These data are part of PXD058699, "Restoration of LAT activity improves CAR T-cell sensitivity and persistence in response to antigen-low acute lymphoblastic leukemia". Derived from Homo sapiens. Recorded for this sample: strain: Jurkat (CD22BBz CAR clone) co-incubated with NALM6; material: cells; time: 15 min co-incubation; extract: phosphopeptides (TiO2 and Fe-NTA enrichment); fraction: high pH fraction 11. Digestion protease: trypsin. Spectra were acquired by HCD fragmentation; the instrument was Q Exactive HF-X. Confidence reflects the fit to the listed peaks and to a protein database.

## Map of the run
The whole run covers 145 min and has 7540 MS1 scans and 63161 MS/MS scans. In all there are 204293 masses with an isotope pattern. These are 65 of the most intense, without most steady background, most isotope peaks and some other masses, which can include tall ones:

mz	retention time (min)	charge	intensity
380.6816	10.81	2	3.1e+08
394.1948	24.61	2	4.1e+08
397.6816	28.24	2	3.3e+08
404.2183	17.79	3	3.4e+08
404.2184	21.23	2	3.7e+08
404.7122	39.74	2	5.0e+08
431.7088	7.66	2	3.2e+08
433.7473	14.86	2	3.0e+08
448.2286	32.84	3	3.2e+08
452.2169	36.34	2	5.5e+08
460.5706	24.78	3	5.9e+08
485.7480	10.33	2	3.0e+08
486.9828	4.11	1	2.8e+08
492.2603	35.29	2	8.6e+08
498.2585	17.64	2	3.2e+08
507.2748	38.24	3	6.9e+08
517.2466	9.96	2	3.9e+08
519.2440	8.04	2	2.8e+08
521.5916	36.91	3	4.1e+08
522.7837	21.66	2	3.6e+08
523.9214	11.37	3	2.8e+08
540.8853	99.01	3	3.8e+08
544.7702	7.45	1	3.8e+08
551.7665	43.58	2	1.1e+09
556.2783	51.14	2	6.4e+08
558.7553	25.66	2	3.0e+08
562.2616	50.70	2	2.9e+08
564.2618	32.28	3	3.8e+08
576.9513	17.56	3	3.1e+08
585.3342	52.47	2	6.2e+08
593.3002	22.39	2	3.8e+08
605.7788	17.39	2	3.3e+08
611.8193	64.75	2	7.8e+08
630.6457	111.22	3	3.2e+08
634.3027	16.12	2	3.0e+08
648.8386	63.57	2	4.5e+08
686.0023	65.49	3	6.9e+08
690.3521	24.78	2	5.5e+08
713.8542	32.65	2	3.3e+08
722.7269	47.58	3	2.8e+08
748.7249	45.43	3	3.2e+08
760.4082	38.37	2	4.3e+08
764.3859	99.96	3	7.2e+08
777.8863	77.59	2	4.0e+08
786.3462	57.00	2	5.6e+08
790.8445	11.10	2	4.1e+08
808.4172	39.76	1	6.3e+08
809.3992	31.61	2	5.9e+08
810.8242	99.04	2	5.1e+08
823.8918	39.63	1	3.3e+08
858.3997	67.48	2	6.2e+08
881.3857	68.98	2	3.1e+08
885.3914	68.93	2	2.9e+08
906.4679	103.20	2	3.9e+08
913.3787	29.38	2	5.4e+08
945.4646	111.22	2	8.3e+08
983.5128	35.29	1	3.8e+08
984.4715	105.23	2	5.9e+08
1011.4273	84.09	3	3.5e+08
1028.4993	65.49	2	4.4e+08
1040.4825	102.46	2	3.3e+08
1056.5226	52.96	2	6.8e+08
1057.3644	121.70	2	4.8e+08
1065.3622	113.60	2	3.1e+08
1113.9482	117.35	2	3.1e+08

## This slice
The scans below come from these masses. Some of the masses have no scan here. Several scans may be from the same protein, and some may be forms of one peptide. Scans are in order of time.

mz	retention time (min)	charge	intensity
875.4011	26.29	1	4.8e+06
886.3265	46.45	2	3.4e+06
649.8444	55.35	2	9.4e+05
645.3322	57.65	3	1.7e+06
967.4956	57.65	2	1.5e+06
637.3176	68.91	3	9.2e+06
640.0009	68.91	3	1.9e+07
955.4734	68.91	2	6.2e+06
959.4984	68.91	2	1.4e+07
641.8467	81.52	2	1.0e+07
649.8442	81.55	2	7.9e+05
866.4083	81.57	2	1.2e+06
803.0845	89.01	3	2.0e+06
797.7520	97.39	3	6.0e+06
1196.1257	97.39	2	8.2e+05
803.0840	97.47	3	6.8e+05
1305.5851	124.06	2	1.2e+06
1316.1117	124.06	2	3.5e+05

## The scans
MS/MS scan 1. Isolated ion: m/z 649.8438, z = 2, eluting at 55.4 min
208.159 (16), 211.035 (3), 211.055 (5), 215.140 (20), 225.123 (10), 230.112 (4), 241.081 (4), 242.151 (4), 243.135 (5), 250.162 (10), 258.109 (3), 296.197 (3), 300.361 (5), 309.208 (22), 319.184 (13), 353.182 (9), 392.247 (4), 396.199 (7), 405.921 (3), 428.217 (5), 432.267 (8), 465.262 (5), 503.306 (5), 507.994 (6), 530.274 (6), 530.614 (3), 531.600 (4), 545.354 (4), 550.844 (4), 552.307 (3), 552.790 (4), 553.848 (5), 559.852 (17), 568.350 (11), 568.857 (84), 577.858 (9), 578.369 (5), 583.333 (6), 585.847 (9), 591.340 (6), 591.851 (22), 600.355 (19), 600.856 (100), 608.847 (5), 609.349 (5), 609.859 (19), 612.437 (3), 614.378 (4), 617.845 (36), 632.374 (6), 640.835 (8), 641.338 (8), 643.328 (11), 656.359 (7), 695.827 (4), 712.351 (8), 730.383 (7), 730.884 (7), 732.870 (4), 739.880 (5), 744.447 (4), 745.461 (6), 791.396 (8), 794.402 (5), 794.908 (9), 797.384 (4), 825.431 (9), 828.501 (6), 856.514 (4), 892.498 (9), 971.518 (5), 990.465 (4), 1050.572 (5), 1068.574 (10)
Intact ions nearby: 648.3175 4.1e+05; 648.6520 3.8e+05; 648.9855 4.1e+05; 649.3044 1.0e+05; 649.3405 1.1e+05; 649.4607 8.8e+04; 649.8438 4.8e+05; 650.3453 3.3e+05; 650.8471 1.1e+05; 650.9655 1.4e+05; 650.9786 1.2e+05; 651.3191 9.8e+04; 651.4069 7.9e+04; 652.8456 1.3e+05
Rank 1: R[Label:13C(6)]SS[Phospho]LLSLM[Oxidation]TGK[Label:2H(4)], probability 0.90 / R[Label:13C(6)]S[Phospho]SLLSLM[Oxidation]TGK[Label:2H(4)], probability 0.10
The peaks do not settle the modification site.
Fragment annotation, taking the likeliest candidate: 208.159 y(2); 309.208 y(3); 656.359 y(6); 250.162 b(2); 643.328 b(5); 392.247 y(4)-64; 319.184 b(3)-98; 432.267 b(4)-98; 545.354 b(5)-98; 712.351 b(6)-18; 745.461 b(7)-98; 825.431 b(7)-18; 892.498 b(8)-98; 1050.572 b(10)-98; 600.856 parent-98^2; 617.845 parent-64^2; 640.835 parent-18^2; 641.338 parent-18^2+i

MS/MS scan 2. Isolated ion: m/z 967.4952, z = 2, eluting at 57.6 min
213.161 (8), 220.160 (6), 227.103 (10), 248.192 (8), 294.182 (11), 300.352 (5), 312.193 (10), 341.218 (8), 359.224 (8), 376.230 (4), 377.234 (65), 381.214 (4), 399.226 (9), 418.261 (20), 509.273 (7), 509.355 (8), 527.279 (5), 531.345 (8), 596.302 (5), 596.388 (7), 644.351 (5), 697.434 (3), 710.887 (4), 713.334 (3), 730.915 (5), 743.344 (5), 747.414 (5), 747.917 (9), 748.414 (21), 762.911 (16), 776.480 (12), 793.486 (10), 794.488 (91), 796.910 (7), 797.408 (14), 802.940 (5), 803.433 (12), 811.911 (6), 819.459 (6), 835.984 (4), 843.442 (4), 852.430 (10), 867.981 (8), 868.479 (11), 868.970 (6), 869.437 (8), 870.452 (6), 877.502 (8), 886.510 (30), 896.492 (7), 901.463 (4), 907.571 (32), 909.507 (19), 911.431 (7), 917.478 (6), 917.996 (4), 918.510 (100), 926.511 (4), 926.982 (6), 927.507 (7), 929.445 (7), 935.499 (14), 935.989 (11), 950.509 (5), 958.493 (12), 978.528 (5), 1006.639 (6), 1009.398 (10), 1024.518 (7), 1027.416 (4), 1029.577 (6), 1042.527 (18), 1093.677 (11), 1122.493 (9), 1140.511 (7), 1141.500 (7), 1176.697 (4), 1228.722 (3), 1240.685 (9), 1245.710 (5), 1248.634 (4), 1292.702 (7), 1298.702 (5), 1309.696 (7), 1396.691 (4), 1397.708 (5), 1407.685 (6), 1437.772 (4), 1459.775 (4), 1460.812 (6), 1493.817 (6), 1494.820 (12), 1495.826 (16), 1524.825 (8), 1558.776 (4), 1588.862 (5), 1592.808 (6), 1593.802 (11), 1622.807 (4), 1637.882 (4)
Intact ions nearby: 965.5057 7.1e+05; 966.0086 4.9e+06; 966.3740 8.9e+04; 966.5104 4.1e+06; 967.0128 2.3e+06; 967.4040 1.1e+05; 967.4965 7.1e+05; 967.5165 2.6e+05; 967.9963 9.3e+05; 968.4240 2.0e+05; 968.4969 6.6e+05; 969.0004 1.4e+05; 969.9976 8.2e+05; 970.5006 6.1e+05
Rank 1: TPLSQS[Phospho]M[Oxidation]SVLPTSK[Label:2H(4)]PEK[Label:2H(4)], probability 0.95
Fragment annotation: 377.234 y(3); 509.355 y(4); 596.388 y(5); 697.434 y(6); 794.488 y(7); 907.571 y(8); 1006.639 y(9); 1093.677 y(10); 1240.685 y(11); 1407.685 y(12); 1622.807 y(14); 811.911 y(14)^2; 312.193 b(3); 399.226 b(4); 527.279 b(5); 1027.416 b(9); 1140.511 b(10); 359.224 y(3)-18; 776.480 y(7)-18; 1437.772 y(13)-98; 1524.825 y(14)-98; 762.911 y(14)-98^2; 1637.882 y(15)-98; 819.459 y(15)-98^2; 867.981 y(16)-98^2; 294.182 b(3)-18; 381.214 b(4)-18; 509.273 b(5)-18; 596.302 b(6)-98; 743.344 b(7)-98; 929.445 b(9)-98; 1009.398 b(9)-18; 1042.527 b(10)-98; 1122.493 b(10)-18; 1459.775 b(14)-98; 843.442 b(16)-98^2; 918.510 parent-98^2; 935.499 parent-64^2; 958.493 parent-18^2; 213.161 internal-VL; 220.160 internal-SK[Label:2H(4)]; 227.103 internal-PE; 418.261 internal-PTSK[Label:2H(4)]; 868.479 y(16)-98^2+i

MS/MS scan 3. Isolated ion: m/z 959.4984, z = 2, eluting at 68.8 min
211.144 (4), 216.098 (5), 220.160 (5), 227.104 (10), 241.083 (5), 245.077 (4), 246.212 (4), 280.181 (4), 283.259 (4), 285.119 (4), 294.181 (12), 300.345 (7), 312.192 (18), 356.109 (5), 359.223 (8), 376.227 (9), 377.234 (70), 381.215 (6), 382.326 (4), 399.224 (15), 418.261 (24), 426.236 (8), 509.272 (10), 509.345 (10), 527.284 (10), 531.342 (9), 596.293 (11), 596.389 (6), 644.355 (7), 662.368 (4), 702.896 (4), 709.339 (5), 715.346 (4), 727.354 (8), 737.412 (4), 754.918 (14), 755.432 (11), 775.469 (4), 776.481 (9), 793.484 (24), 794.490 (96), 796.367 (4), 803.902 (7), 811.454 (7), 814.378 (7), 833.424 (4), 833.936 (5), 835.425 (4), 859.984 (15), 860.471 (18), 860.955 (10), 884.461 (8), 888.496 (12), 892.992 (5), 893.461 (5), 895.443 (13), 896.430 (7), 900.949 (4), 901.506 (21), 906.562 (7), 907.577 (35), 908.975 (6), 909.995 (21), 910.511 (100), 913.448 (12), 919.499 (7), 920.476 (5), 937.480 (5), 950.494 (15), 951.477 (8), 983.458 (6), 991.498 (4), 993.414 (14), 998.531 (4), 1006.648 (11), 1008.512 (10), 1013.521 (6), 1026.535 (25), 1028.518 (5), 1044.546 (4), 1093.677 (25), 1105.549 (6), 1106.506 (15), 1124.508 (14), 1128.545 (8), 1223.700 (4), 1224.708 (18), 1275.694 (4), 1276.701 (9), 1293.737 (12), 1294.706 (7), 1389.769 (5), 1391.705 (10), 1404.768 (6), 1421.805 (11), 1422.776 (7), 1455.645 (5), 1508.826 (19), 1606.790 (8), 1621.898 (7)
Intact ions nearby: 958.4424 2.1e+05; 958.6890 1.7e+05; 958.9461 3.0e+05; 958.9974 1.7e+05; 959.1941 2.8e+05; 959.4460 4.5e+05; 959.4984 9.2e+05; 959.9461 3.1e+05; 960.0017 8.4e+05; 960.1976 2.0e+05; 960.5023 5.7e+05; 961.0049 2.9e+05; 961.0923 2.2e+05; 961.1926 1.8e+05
Relative to scan 2, the neutral mass is about 15.99 Da lighter. The peaks in common include scan 2's b(5), y(3), y(4), y(5), y(7), y(8), y(9) and y(10). Shifted by that mass, divided by the ion's charge: scan 2's b(10) to 1124.508, y(11) to 1224.708, y(12) to 1391.705, y(14) to 1606.790, y(14)^2 to 803.902.
Rank 1: TPLSQS[Phospho]MSVLPTSK[Label:2H(4)]PEK[Label:2H(4)], probability 0.99
Fragment annotation: 280.181 y(2); 377.234 y(3); 509.345 y(4); 596.389 y(5); 794.490 y(7); 907.577 y(8); 1006.648 y(9); 1093.677 y(10); 1224.708 y(11); 1391.705 y(12); 1606.790 y(14); 803.902 y(14)^2; 908.975 y(16)^2; 312.192 b(3); 399.224 b(4); 527.284 b(5); 1124.508 b(10); 359.223 y(3)-18; 776.481 y(7)-18; 1293.737 y(12)-98; 1421.805 y(13)-98; 1508.826 y(14)-98; 754.918 y(14)-98^2; 1621.898 y(15)-98; 811.454 y(15)-98^2; 859.984 y(16)-98^2; 294.181 b(3)-18; 381.215 b(4)-18; 509.272 b(5)-18; 596.293 b(6)-98; 727.354 b(7)-98; 814.378 b(8)-98; 913.448 b(9)-98; 993.414 b(9)-18; 1026.535 b(10)-98; 1106.506 b(10)-18; 910.511 parent-98^2; 950.494 parent-18^2; 211.144 internal-PL; 216.098 internal-SQ; 220.160 internal-SK[Label:2H(4)]; 227.104 internal-PE; 418.261 internal-PTSK[Label:2H(4)]; 426.236 internal-PLSQ; 644.355 internal-PTSK[Label:2H(4)]PE

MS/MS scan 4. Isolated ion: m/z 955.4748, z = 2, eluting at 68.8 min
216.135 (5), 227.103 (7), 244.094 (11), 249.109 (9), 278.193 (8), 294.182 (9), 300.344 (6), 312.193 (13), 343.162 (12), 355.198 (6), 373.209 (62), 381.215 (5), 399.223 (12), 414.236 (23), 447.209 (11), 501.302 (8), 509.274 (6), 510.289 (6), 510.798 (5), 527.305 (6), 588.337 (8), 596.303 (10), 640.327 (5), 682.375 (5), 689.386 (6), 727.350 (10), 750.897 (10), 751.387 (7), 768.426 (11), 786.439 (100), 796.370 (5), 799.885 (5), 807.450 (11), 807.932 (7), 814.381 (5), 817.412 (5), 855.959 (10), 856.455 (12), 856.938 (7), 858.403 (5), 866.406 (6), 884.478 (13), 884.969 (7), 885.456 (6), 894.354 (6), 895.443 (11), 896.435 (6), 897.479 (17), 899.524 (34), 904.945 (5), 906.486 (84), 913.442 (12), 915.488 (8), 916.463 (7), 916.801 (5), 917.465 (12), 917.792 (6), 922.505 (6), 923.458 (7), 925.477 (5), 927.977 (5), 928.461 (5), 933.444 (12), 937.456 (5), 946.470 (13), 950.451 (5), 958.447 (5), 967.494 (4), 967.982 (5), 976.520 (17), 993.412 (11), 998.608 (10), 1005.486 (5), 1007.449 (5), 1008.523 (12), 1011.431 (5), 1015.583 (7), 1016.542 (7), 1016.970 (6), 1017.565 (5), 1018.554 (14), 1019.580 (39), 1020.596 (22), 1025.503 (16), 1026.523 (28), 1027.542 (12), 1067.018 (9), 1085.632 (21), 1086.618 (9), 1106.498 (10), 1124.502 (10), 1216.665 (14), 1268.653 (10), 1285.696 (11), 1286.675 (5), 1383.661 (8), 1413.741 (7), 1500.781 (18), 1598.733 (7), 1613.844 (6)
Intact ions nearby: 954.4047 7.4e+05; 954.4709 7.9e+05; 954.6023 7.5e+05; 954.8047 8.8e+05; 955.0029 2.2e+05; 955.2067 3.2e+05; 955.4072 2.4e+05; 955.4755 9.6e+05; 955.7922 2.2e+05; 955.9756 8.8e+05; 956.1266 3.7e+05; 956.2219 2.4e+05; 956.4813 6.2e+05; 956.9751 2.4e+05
Compared with scan 3, this peptide measures about 8.05 Da lighter. The peaks in common include scan 3's b(3), b(4) and b(10). Shifted by that mass: scan 3's y(4) to 501.302, y(5) to 588.337, y(7) to 786.439, y(8) to 899.524, y(9) to 998.608.
Rank 1: TPLSQS[Phospho]MSVLPTSKPEK, probability 0.99
Fragment annotation: 373.209 y(3); 501.302 y(4); 588.337 y(5); 689.386 y(6); 786.439 y(7); 899.524 y(8); 998.608 y(9); 1085.632 y(10); 1216.665 y(11); 1383.661 y(12); 1598.733 y(14); 799.885 y(14)^2; 904.945 y(16)^2; 312.193 b(3); 399.223 b(4); 1011.431 b(9); 1124.502 b(10); 355.198 y(3)-18; 768.426 y(7)-18; 1285.696 y(12)-98; 1413.741 y(13)-98; 1500.781 y(14)-98; 750.897 y(14)-98^2; 1613.844 y(15)-98; 855.959 y(16)-98^2; 896.435 y(16)-17^2; 294.182 b(3)-18; 381.215 b(4)-18; 509.274 b(5)-18; 596.303 b(6)-98; 727.350 b(7)-98; 814.381 b(8)-98; 894.354 b(8)-18; 913.442 b(9)-98; 993.412 b(9)-18; 1026.523 b(10)-98; 1106.498 b(10)-18; 906.486 parent-98^2; 946.470 parent-18^2; 216.135 internal-SK; 227.103 internal-PE; 414.236 internal-PTSK; 856.455 y(16)-98^2+i

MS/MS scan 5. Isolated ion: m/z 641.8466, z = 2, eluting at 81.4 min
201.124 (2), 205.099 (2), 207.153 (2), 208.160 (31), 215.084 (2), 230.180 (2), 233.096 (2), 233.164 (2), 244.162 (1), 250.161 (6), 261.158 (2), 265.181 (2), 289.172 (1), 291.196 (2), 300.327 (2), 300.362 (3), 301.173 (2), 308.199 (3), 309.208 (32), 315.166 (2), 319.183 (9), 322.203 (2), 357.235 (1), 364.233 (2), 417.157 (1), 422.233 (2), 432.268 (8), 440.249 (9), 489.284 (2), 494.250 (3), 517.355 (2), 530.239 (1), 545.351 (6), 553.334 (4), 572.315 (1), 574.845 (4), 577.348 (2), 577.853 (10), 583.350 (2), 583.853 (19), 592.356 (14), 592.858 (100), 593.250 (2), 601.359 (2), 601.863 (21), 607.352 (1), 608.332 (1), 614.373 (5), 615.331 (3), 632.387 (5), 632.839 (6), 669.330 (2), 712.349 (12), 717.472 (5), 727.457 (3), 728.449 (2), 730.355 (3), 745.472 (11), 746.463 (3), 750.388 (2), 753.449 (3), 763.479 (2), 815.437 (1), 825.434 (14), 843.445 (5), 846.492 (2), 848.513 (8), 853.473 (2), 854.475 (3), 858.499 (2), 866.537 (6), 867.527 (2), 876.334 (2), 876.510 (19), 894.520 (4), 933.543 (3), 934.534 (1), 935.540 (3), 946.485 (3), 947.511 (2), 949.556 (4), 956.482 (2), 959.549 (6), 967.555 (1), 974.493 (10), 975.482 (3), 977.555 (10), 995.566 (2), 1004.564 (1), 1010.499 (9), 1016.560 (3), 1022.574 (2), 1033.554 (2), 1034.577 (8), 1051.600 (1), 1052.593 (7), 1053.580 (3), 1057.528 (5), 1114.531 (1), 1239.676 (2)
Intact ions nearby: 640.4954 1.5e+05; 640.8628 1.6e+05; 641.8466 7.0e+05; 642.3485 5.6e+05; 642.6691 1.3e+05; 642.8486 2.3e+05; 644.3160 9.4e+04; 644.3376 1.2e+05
Compared with scan 1, this peptide measures about 15.99 Da lighter. Recurring here: scan 1's b(2), y(2) and y(3).
Rank 1: R[Label:13C(6)]SS[Phospho]LLSLMTGK[Label:2H(4)], probability 0.90 / R[Label:13C(6)]S[Phospho]SLLSLMTGK[Label:2H(4)], probability 0.10
The peaks do not settle the modification site.
Fragment annotation, taking the likeliest candidate: 208.160 y(2); 309.208 y(3); 440.249 y(4); 553.334 y(5); 753.449 y(7); 866.537 y(8); 250.161 b(2); 417.157 b(3); 530.239 b(4); 730.355 b(6); 843.445 b(7); 974.493 b(8); 291.196 y(3)-18; 848.513 y(8)-18; 319.183 b(3)-98; 432.268 b(4)-98; 545.351 b(5)-98; 632.387 b(6)-98; 712.349 b(6)-18; 745.472 b(7)-98; 825.434 b(7)-18; 876.510 b(8)-98; 956.482 b(8)-18; 977.555 b(9)-98; 1057.528 b(9)-18; 489.284 b(9)-98^2; 1034.577 b(10)-98; 1114.531 b(10)-18; 946.485 a(8); 592.858 parent-98^2; 632.839 parent-18^2; 201.124 internal-LS; 205.099 internal-MT-28; 215.084 internal-MT-18; 233.096 internal-MT

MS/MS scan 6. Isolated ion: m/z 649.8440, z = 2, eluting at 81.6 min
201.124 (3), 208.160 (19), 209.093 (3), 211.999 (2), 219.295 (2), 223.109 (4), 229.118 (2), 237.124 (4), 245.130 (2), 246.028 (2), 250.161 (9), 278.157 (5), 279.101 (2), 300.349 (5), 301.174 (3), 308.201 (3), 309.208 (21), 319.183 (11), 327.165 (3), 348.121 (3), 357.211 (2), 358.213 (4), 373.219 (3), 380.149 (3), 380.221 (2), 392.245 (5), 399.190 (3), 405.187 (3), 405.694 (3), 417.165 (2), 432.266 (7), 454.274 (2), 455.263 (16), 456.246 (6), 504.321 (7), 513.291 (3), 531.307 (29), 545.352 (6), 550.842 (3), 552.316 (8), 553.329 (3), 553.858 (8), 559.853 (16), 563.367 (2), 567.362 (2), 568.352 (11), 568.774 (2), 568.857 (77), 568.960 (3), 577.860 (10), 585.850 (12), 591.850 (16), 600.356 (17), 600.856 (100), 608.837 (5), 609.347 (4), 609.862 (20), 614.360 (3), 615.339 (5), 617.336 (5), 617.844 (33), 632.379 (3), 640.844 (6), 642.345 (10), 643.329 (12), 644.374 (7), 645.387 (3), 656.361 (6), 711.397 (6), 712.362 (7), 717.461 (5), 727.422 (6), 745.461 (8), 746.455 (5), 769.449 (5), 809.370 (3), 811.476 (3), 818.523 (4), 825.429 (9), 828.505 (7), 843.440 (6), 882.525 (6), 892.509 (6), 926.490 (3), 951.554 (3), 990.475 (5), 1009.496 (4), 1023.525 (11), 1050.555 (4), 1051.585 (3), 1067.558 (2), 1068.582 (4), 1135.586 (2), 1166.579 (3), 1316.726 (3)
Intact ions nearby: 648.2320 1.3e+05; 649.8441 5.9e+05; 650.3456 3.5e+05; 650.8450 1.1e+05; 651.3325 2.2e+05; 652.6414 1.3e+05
Same precursor as scan 1, but 26 min later. Shared peaks include scan 1's b(2), b(5), y(2), y(3) and y(6).
Rank 1: R[Label:13C(6)]SS[Phospho]LLSLM[Oxidation]TGK[Label:2H(4)], probability 0.90 / R[Label:13C(6)]S[Phospho]SLLSLM[Oxidation]TGK[Label:2H(4)], probability 0.05
The peaks do not settle the modification site.
Fragment annotation, taking the likeliest candidate: 208.160 y(2); 309.208 y(3); 456.246 y(4); 656.361 y(6); 769.449 y(7); 882.525 y(8); 568.774 y(10)^2; 250.161 b(2); 417.165 b(3); 643.329 b(5); 843.440 b(7); 990.475 b(8); 392.245 y(4)-64; 951.554 y(9)-98; 319.183 b(3)-98; 432.266 b(4)-98; 545.352 b(5)-98; 632.379 b(6)-98; 712.362 b(6)-18; 745.461 b(7)-98; 825.429 b(7)-18; 892.509 b(8)-98; 1050.555 b(10)-98; 600.856 parent-98^2; 617.844 parent-64^2; 640.844 parent-18^2

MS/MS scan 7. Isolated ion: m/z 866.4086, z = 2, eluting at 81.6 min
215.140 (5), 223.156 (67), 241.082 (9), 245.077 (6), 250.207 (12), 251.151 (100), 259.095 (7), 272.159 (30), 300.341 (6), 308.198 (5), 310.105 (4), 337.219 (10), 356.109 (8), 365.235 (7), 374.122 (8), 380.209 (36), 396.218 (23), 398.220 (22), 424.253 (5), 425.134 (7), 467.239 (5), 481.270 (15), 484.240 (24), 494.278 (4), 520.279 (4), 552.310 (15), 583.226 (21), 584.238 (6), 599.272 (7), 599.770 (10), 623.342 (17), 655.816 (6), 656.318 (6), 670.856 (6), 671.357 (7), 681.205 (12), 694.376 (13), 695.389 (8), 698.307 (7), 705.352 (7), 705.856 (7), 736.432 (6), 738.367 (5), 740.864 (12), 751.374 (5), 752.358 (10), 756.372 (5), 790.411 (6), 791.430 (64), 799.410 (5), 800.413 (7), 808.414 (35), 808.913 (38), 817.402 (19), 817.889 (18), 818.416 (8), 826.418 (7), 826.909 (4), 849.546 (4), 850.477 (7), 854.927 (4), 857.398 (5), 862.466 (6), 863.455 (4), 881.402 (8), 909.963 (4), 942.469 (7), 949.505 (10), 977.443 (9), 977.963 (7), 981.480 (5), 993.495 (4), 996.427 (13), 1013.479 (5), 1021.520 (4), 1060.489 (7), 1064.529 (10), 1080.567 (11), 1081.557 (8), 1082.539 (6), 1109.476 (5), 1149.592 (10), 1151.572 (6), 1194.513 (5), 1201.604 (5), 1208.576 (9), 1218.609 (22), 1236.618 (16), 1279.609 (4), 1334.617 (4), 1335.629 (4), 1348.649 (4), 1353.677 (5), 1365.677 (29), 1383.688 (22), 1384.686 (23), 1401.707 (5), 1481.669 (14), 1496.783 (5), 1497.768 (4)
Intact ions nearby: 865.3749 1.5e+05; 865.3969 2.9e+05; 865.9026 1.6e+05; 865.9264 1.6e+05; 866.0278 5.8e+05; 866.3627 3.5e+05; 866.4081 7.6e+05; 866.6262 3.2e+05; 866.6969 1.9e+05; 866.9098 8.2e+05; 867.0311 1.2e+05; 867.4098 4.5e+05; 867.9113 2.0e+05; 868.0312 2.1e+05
Rank 1: HLFSS[Phospho]TENLAAGSWK[Label:2H(4)], probability 0.55 / HLFS[Phospho]STENLAAGSWK[Label:2H(4)], probability 0.40
The peaks do not settle the modification site.
Fragment annotation, taking the likeliest candidate: 337.219 y(2); 424.253 y(3); 481.270 y(4); 552.310 y(5); 623.342 y(6); 736.432 y(7); 850.477 y(8); 1080.567 y(10); 1334.617 y(12); 1481.669 y(13); 251.151 b(2); 398.220 b(3); 1109.476 b(9); 698.307 b(13)^2; 1149.592 y(11)-98; 1236.618 y(12)-98; 1383.688 y(13)-98; 1496.783 y(14)-98; 380.209 b(3)-18; 467.239 b(4)-18; 1082.539 b(10)-98; 223.156 a(2); 857.398 parent-18^2; 1335.629 y(12)+i; 1384.686 y(13)-98+i

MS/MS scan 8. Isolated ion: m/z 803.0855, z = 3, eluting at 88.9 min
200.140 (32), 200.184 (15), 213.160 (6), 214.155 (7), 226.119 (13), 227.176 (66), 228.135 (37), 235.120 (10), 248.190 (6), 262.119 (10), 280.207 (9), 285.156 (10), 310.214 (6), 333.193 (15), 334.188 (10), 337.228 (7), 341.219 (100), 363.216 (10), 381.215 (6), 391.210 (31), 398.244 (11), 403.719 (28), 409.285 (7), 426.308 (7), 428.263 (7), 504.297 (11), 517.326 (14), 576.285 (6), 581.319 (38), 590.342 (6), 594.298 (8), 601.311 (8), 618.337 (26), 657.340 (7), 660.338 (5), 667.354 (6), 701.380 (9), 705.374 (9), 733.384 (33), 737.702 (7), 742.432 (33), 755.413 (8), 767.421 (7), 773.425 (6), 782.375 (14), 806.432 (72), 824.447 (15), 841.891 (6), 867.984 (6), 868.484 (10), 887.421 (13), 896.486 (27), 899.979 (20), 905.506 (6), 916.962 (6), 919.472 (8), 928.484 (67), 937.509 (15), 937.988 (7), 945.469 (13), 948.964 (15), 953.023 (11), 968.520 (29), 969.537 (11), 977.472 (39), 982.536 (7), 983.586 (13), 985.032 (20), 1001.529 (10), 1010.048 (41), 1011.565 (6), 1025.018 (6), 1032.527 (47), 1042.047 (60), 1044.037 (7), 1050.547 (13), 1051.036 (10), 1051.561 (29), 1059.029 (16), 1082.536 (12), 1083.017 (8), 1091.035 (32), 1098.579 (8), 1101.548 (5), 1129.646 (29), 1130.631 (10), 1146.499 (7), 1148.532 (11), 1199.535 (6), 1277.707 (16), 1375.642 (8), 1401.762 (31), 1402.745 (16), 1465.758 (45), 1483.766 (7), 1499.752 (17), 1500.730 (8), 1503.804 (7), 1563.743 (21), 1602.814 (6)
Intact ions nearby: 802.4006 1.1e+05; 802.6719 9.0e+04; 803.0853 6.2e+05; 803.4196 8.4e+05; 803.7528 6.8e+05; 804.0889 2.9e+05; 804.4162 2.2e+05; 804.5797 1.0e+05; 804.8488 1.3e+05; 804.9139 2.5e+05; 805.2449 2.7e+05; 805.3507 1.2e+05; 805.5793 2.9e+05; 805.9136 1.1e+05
Rank 1: IINLGPVHPGPLS[Phospho]PEPQPM[Oxidation]GVR[Label:13C(6)], probability 0.99
Fragment annotation: 280.207 y(2); 337.228 y(3); 581.319 y(5); 806.432 y(7); 403.719 y(7)^2; 1032.527 y(9); 1199.535 y(10); 1563.743 y(14); 782.375 y(14)^2; 948.964 y(17)^2; 977.472 y(18)^2; 1091.035 y(20)^2; 227.176 b(2); 341.219 b(3); 742.432 y(7)-64; 1101.548 y(10)-98; 1465.758 y(14)-98; 733.384 y(14)-98^2; 1602.814 y(15)-98; 841.891 y(15)-18^2; 899.979 y(17)-98^2; 916.962 y(17)-64^2; 928.484 y(18)-98^2; 945.469 y(18)-64^2; 985.032 y(19)-98^2; 1025.018 y(19)-18^2; 1042.047 y(20)-98^2; 1082.536 y(20)-17^2; 200.140 internal-IN-28; 226.119 internal-PQ; 228.135 internal-IN; 235.120 internal-HP; 285.156 internal-NLG; 334.188 internal-PVH; 391.210 internal-GPVH; 398.244 internal-INLG

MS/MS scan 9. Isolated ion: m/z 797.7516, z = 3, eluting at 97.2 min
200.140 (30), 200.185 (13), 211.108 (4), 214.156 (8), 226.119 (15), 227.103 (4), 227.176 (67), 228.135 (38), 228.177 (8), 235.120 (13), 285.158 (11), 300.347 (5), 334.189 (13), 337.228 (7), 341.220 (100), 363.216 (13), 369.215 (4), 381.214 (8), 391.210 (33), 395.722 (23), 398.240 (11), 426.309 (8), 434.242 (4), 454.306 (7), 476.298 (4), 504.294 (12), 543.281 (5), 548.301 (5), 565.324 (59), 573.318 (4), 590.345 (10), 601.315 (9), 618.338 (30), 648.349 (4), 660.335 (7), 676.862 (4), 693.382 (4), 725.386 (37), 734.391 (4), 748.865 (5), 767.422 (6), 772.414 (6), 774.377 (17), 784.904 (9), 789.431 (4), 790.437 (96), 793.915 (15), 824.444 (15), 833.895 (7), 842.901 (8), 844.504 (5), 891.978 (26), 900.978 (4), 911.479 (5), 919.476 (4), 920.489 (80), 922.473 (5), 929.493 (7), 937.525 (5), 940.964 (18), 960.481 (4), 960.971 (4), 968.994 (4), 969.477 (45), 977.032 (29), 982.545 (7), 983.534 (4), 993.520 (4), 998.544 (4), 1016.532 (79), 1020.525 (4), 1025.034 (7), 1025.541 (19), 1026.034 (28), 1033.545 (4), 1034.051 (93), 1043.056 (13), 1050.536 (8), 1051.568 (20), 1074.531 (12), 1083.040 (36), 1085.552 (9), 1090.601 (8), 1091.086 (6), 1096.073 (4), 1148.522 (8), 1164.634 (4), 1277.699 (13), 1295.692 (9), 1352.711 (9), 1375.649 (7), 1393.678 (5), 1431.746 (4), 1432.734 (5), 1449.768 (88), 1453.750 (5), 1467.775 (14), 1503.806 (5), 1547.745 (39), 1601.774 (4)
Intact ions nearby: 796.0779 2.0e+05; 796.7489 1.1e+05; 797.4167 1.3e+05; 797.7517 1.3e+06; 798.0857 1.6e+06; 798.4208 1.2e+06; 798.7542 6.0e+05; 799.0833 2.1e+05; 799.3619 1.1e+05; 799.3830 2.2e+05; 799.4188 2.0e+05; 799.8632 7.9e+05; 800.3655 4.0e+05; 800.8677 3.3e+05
Compared with scan 8, this peptide measures about 16.00 Da lighter. The peaks in common include scan 8's b(2), b(3) and y(3). Moved by the same mass, divided by the ion's charge: scan 8's y(5) to 565.324, y(7) to 790.437, y(7)^2 to 395.722, y(9) to 1016.532, y(14) to 1547.745.
Rank 1: IINLGPVHPGPLS[Phospho]PEPQPMGVR[Label:13C(6)], probability 0.99
Fragment annotation: 337.228 y(3); 565.324 y(5); 693.382 y(6); 790.437 y(7); 395.722 y(7)^2; 919.476 y(8); 1016.532 y(9); 1393.678 y(12); 1547.745 y(14); 774.377 y(14)^2; 842.901 y(15)^2; 940.964 y(17)^2; 969.477 y(18)^2; 1083.040 y(20)^2; 227.176 b(2); 341.220 b(3); 454.306 b(4); 844.504 b(8); 548.301 y(5)-17; 1085.552 y(10)-98; 543.281 y(10)-98^2; 1295.692 y(12)-98; 1375.649 y(12)-18; 648.349 y(12)-98^2; 1352.711 y(13)-98; 676.862 y(13)-98^2; 1449.768 y(14)-98; 725.386 y(14)-98^2; 793.915 y(15)-98^2; 833.895 y(15)-18^2; 891.978 y(17)-98^2; 920.489 y(18)-98^2; 960.971 y(18)-17^2; 977.032 y(19)-98^2; 1034.051 y(20)-98^2; 1074.531 y(20)-17^2; 1090.601 y(21)-98^2; 426.309 a(4); 200.140 internal-IN-28; 226.119 internal-PQ; 227.103 internal-PE; 228.135 internal-IN; 235.120 internal-HP; 285.158 internal-NLG; 334.189 internal-PVH; 391.210 internal-GPVH; 398.240 internal-INLG; 228.177 b(2)+i

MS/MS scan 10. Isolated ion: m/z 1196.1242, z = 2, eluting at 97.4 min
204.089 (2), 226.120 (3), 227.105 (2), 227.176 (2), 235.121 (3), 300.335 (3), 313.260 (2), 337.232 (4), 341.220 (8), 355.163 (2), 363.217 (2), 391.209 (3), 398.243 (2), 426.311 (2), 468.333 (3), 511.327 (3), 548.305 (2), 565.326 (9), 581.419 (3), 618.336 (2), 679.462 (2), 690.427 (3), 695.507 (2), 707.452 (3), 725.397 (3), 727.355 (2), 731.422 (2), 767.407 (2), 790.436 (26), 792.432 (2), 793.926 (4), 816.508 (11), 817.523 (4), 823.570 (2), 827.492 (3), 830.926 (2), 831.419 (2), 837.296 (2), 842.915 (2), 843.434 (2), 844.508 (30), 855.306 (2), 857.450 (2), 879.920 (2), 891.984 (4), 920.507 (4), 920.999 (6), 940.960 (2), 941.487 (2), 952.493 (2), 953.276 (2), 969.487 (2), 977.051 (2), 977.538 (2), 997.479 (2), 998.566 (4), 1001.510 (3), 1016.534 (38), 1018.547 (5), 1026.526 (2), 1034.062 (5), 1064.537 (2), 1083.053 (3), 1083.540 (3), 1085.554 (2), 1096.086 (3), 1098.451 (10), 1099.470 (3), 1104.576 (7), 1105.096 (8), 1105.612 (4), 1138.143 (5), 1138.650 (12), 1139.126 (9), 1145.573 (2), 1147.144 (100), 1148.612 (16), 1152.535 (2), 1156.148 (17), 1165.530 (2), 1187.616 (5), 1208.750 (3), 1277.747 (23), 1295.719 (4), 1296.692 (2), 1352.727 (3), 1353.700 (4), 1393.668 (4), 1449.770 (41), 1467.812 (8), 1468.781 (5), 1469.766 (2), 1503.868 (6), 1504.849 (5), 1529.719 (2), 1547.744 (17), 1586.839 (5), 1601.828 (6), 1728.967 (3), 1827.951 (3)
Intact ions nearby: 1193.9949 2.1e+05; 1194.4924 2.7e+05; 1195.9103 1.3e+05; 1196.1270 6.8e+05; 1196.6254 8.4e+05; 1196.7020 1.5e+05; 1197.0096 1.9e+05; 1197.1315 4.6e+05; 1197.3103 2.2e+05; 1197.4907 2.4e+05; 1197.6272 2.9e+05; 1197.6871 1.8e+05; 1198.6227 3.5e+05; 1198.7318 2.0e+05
Same neutral mass as scan 9, at another charge and at about the same time. Recurring here: scan 9's y(7), y(9), y(12), y(14), y(15)^2, y(17)^2, y(18)^2 and y(20)^2.
Rank 1: IINLGPVHPGPLS[Phospho]PEPQPMGVR[Label:13C(6)], probability 0.99
Fragment annotation: 337.232 y(3); 565.326 y(5); 790.436 y(7); 1016.534 y(9); 1393.668 y(12); 1547.744 y(14); 842.915 y(15)^2; 940.960 y(17)^2; 969.487 y(18)^2; 1083.053 y(20)^2; 227.176 b(2); 341.220 b(3); 511.327 b(5); 707.452 b(7); 844.508 b(8); 1601.828 b(15); 548.305 y(5)-17; 1085.554 y(10)-98; 1165.530 y(10)-18; 1352.727 y(13)-98; 1449.770 y(14)-98; 1529.719 y(14)-18; 725.397 y(14)-98^2; 1586.839 y(15)-98; 793.926 y(15)-98^2; 891.984 y(17)-98^2; 1034.062 y(20)-98^2; 690.427 b(7)-17; 827.492 b(8)-17; 1277.747 b(13)-98; 1728.967 b(17)-98; 816.508 a(8); 1147.144 parent-98^2; 1187.616 parent-17^2; 226.120 internal-PQ; 227.105 internal-PE; 235.121 internal-HP; 355.163 internal-EPQ; 391.209 internal-GPVH; 398.243 internal-INLG

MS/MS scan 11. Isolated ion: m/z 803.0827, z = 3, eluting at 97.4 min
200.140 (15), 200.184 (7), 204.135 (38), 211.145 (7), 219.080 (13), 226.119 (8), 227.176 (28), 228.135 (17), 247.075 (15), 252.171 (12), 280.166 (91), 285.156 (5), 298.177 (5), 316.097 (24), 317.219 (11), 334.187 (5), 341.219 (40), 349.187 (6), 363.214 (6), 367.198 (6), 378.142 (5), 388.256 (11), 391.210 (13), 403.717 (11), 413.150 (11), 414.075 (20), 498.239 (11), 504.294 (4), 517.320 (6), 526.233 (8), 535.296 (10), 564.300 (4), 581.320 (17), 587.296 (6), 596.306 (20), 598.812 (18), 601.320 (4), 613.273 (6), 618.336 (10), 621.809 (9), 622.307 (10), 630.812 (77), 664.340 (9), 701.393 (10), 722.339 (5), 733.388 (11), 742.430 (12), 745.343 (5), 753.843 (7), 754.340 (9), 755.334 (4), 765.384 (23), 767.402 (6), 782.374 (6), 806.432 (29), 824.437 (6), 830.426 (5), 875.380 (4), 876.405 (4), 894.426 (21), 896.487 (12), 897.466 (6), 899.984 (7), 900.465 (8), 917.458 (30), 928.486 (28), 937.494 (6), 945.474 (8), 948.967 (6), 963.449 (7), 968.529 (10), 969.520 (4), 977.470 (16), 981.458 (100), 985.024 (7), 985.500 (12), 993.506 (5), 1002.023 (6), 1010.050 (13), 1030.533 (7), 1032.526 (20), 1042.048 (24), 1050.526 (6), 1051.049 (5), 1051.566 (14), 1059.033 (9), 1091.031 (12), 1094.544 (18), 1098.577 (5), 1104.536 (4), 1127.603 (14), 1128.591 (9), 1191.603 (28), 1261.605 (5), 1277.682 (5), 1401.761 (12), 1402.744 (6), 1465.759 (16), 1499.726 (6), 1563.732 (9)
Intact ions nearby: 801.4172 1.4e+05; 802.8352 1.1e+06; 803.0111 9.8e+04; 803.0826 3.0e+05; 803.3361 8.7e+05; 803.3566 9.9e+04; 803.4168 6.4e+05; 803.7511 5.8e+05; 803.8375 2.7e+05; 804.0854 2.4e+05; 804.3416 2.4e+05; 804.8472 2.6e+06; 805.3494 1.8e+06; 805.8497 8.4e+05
Same precursor as scan 8, but 9 min later. Recurring here: that scan's y(7), y(7)^2, y(9), y(14), y(14)^2, y(17)^2, y(18)^2 and y(20)^2.
Rank 1: IINLGPVHPGPLS[Phospho]PEPQPM[Oxidation]GVR[Label:13C(6)], probability 0.90
Fragment annotation: 581.320 y(5); 806.432 y(7); 403.717 y(7)^2; 1032.526 y(9); 1563.732 y(14); 782.374 y(14)^2; 948.967 y(17)^2; 977.470 y(18)^2; 1091.031 y(20)^2; 765.384 y(21)^3; 227.176 b(2); 341.219 b(3); 517.320 y(5)-64; 564.300 y(5)-17; 742.430 y(7)-64; 917.458 y(8)-18; 968.529 y(9)-64; 1465.759 y(14)-98; 733.388 y(14)-98^2; 899.984 y(17)-98^2; 928.486 y(18)-98^2; 945.474 y(18)-64^2; 985.024 y(19)-98^2; 1042.048 y(20)-98^2; 1059.033 y(20)-64^2; 1098.577 y(21)-98^2; 285.156 internal-NLG; 334.187 internal-PVH; 378.142 internal-PLS[Phospho]; 391.210 internal-GPVH

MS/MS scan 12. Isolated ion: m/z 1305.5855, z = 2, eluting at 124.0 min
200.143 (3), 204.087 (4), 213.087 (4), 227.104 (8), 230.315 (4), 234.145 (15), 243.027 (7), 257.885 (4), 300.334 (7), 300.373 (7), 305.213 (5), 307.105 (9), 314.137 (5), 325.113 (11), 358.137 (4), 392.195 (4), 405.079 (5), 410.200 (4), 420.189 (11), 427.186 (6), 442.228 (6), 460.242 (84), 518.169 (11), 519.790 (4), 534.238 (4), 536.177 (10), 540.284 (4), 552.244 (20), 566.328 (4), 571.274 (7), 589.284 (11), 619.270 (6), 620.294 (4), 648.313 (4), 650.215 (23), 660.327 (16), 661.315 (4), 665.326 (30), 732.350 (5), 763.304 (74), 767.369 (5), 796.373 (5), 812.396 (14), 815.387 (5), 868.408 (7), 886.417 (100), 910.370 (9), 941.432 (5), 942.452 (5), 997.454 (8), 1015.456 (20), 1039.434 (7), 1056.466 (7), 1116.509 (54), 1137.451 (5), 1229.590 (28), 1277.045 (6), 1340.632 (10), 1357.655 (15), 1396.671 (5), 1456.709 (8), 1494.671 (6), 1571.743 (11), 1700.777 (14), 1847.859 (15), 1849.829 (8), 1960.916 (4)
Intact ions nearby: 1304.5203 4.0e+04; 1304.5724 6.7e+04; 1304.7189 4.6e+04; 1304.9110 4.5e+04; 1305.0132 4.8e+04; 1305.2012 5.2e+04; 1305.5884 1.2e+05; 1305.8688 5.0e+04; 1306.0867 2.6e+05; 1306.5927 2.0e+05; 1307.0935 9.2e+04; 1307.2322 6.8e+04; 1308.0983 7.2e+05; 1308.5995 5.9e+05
Rank 1: [Gln->pyro-Glu]-QGSS[Phospho]LNLFEDVQITEPEAEPESK, probability 0.50 / [Gln->pyro-Glu]-QGS[Phospho]SLNLFEDVQITEPEAEPESK, probability 0.45
The peaks do not settle the modification site.
Fragment annotation, taking the likeliest candidate: 234.145 y(2); 460.242 y(4); 589.284 y(5); 660.327 y(6); 886.417 y(8); 1015.456 y(9); 1116.509 y(10); 1229.590 y(11); 1357.655 y(12); 1456.709 y(13); 1571.743 y(14); 1700.777 y(15); 1847.859 y(16); 1960.916 y(17); 536.177 b(5); 650.215 b(6); 763.304 b(7); 910.370 b(8); 1494.671 b(13); 442.228 y(4)-18; 571.274 y(5)-18; 868.408 y(8)-18; 997.454 y(9)-18; 1340.632 y(12)-17; 325.113 b(4)-98; 405.079 b(4)-18; 518.169 b(5)-18; 552.244 b(6)-98; 665.326 b(7)-98; 812.396 b(8)-98; 941.432 b(9)-98; 1056.466 b(10)-98; 1396.671 b(13)-98; 227.104 internal-EP; 314.137 internal-PES; 427.186 internal-EPEA

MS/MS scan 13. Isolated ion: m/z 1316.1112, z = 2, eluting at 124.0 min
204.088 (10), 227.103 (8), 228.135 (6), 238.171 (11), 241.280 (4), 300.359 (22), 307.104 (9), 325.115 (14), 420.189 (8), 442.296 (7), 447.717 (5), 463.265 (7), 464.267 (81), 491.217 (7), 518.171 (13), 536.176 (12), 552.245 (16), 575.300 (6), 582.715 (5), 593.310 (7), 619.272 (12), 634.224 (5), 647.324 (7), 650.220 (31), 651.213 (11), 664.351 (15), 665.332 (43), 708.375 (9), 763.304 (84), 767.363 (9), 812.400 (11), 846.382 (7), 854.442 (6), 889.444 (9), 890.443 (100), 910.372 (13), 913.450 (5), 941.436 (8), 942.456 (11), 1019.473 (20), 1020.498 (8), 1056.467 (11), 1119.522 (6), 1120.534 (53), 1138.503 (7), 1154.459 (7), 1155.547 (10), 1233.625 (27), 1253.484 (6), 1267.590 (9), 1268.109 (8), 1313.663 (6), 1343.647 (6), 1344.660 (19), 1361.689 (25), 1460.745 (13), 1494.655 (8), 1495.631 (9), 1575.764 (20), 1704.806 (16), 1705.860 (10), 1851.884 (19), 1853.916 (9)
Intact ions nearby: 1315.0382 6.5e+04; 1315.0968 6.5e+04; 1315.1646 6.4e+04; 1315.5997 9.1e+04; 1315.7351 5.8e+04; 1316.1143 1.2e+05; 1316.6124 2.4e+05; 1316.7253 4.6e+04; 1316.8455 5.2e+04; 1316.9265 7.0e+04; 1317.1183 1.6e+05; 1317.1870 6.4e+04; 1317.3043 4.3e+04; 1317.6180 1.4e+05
Rank 1: QGSS[Phospho]LNLFEDVQITEPEAEPESK[Label:2H(4)], probability 0.50 / QGS[Phospho]SLNLFEDVQITEPEAEPESK[Label:2H(4)], probability 0.45
The peaks do not settle the modification site.
Fragment annotation, taking the likeliest candidate: 238.171 y(2); 464.267 y(4); 593.310 y(5); 664.351 y(6); 890.443 y(8); 1019.473 y(9); 1120.534 y(10); 1233.625 y(11); 1361.689 y(12); 1460.745 y(13); 1575.764 y(14); 1704.806 y(15); 1851.884 y(16); 575.300 y(5)-18; 647.324 y(6)-17; 1343.647 y(12)-18; 1344.660 y(12)-17; 536.176 b(5)-17; 650.220 b(6)-17; 763.304 b(7)-17; 910.372 b(8)-17; 1154.459 b(10)-17; 1494.655 b(13)-17; 227.103 internal-EP; 228.135 internal-LN; 491.217 internal-FEDV

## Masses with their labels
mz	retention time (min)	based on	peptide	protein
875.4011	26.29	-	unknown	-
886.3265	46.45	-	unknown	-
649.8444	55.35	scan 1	R[Label:13C(6)]SS[Phospho]LLSLM[Oxidation]TGK[Label:2H(4)] (site uncertain)	RAB11FIP1
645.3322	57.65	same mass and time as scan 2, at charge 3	TPLSQS[Phospho]M[Oxidation]SVLPTSK[Label:2H(4)]PEK[Label:2H(4)]	RAB11FIP1
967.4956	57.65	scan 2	TPLSQS[Phospho]M[Oxidation]SVLPTSK[Label:2H(4)]PEK[Label:2H(4)]	RAB11FIP1
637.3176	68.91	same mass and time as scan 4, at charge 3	TPLSQS[Phospho]MSVLPTSKPEK	RAB11FIP1
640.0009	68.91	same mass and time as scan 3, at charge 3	TPLSQS[Phospho]MSVLPTSK[Label:2H(4)]PEK[Label:2H(4)]	RAB11FIP1
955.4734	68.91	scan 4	TPLSQS[Phospho]MSVLPTSKPEK	RAB11FIP1
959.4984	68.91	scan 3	TPLSQS[Phospho]MSVLPTSK[Label:2H(4)]PEK[Label:2H(4)]	RAB11FIP1
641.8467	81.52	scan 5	R[Label:13C(6)]SS[Phospho]LLSLMTGK[Label:2H(4)] (site uncertain)	RAB11FIP1
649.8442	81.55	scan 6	R[Label:13C(6)]SS[Phospho]LLSLM[Oxidation]TGK[Label:2H(4)] (site uncertain)	RAB11FIP1
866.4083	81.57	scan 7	HLFSS[Phospho]TENLAAGSWK[Label:2H(4)] (site uncertain)	RAB11FIP1
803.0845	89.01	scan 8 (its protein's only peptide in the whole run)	IINLGPVHPGPLS[Phospho]PEPQPM[Oxidation]GVR[Label:13C(6)]	PIP4P1 (rests on one peptide)
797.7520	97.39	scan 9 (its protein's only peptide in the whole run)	IINLGPVHPGPLS[Phospho]PEPQPMGVR[Label:13C(6)]	PIP4P1 (rests on one peptide)
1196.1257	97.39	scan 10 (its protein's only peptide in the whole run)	IINLGPVHPGPLS[Phospho]PEPQPMGVR[Label:13C(6)]	PIP4P1 (rests on one peptide)
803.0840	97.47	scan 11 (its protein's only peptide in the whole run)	IINLGPVHPGPLS[Phospho]PEPQPM[Oxidation]GVR[Label:13C(6)]	PIP4P1 (rests on one peptide)
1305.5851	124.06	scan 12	[Gln->pyro-Glu]-QGSS[Phospho]LNLFEDVQITEPEAEPESK (site uncertain)	RAB11FIP1
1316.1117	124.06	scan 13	QGSS[Phospho]LNLFEDVQITEPEAEPESK[Label:2H(4)] (site uncertain)	RAB11FIP1

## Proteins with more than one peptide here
- Scans 1, 2, 3, 4, 5, 6, 7, 12 and 13: 4 peptides of Rab11 family-interacting protein 1 (RAB11FIP1, Q6WKZ4). These scans cover residues 229-245, 353-367, 433-443 and 498-520 of its 1283 residues.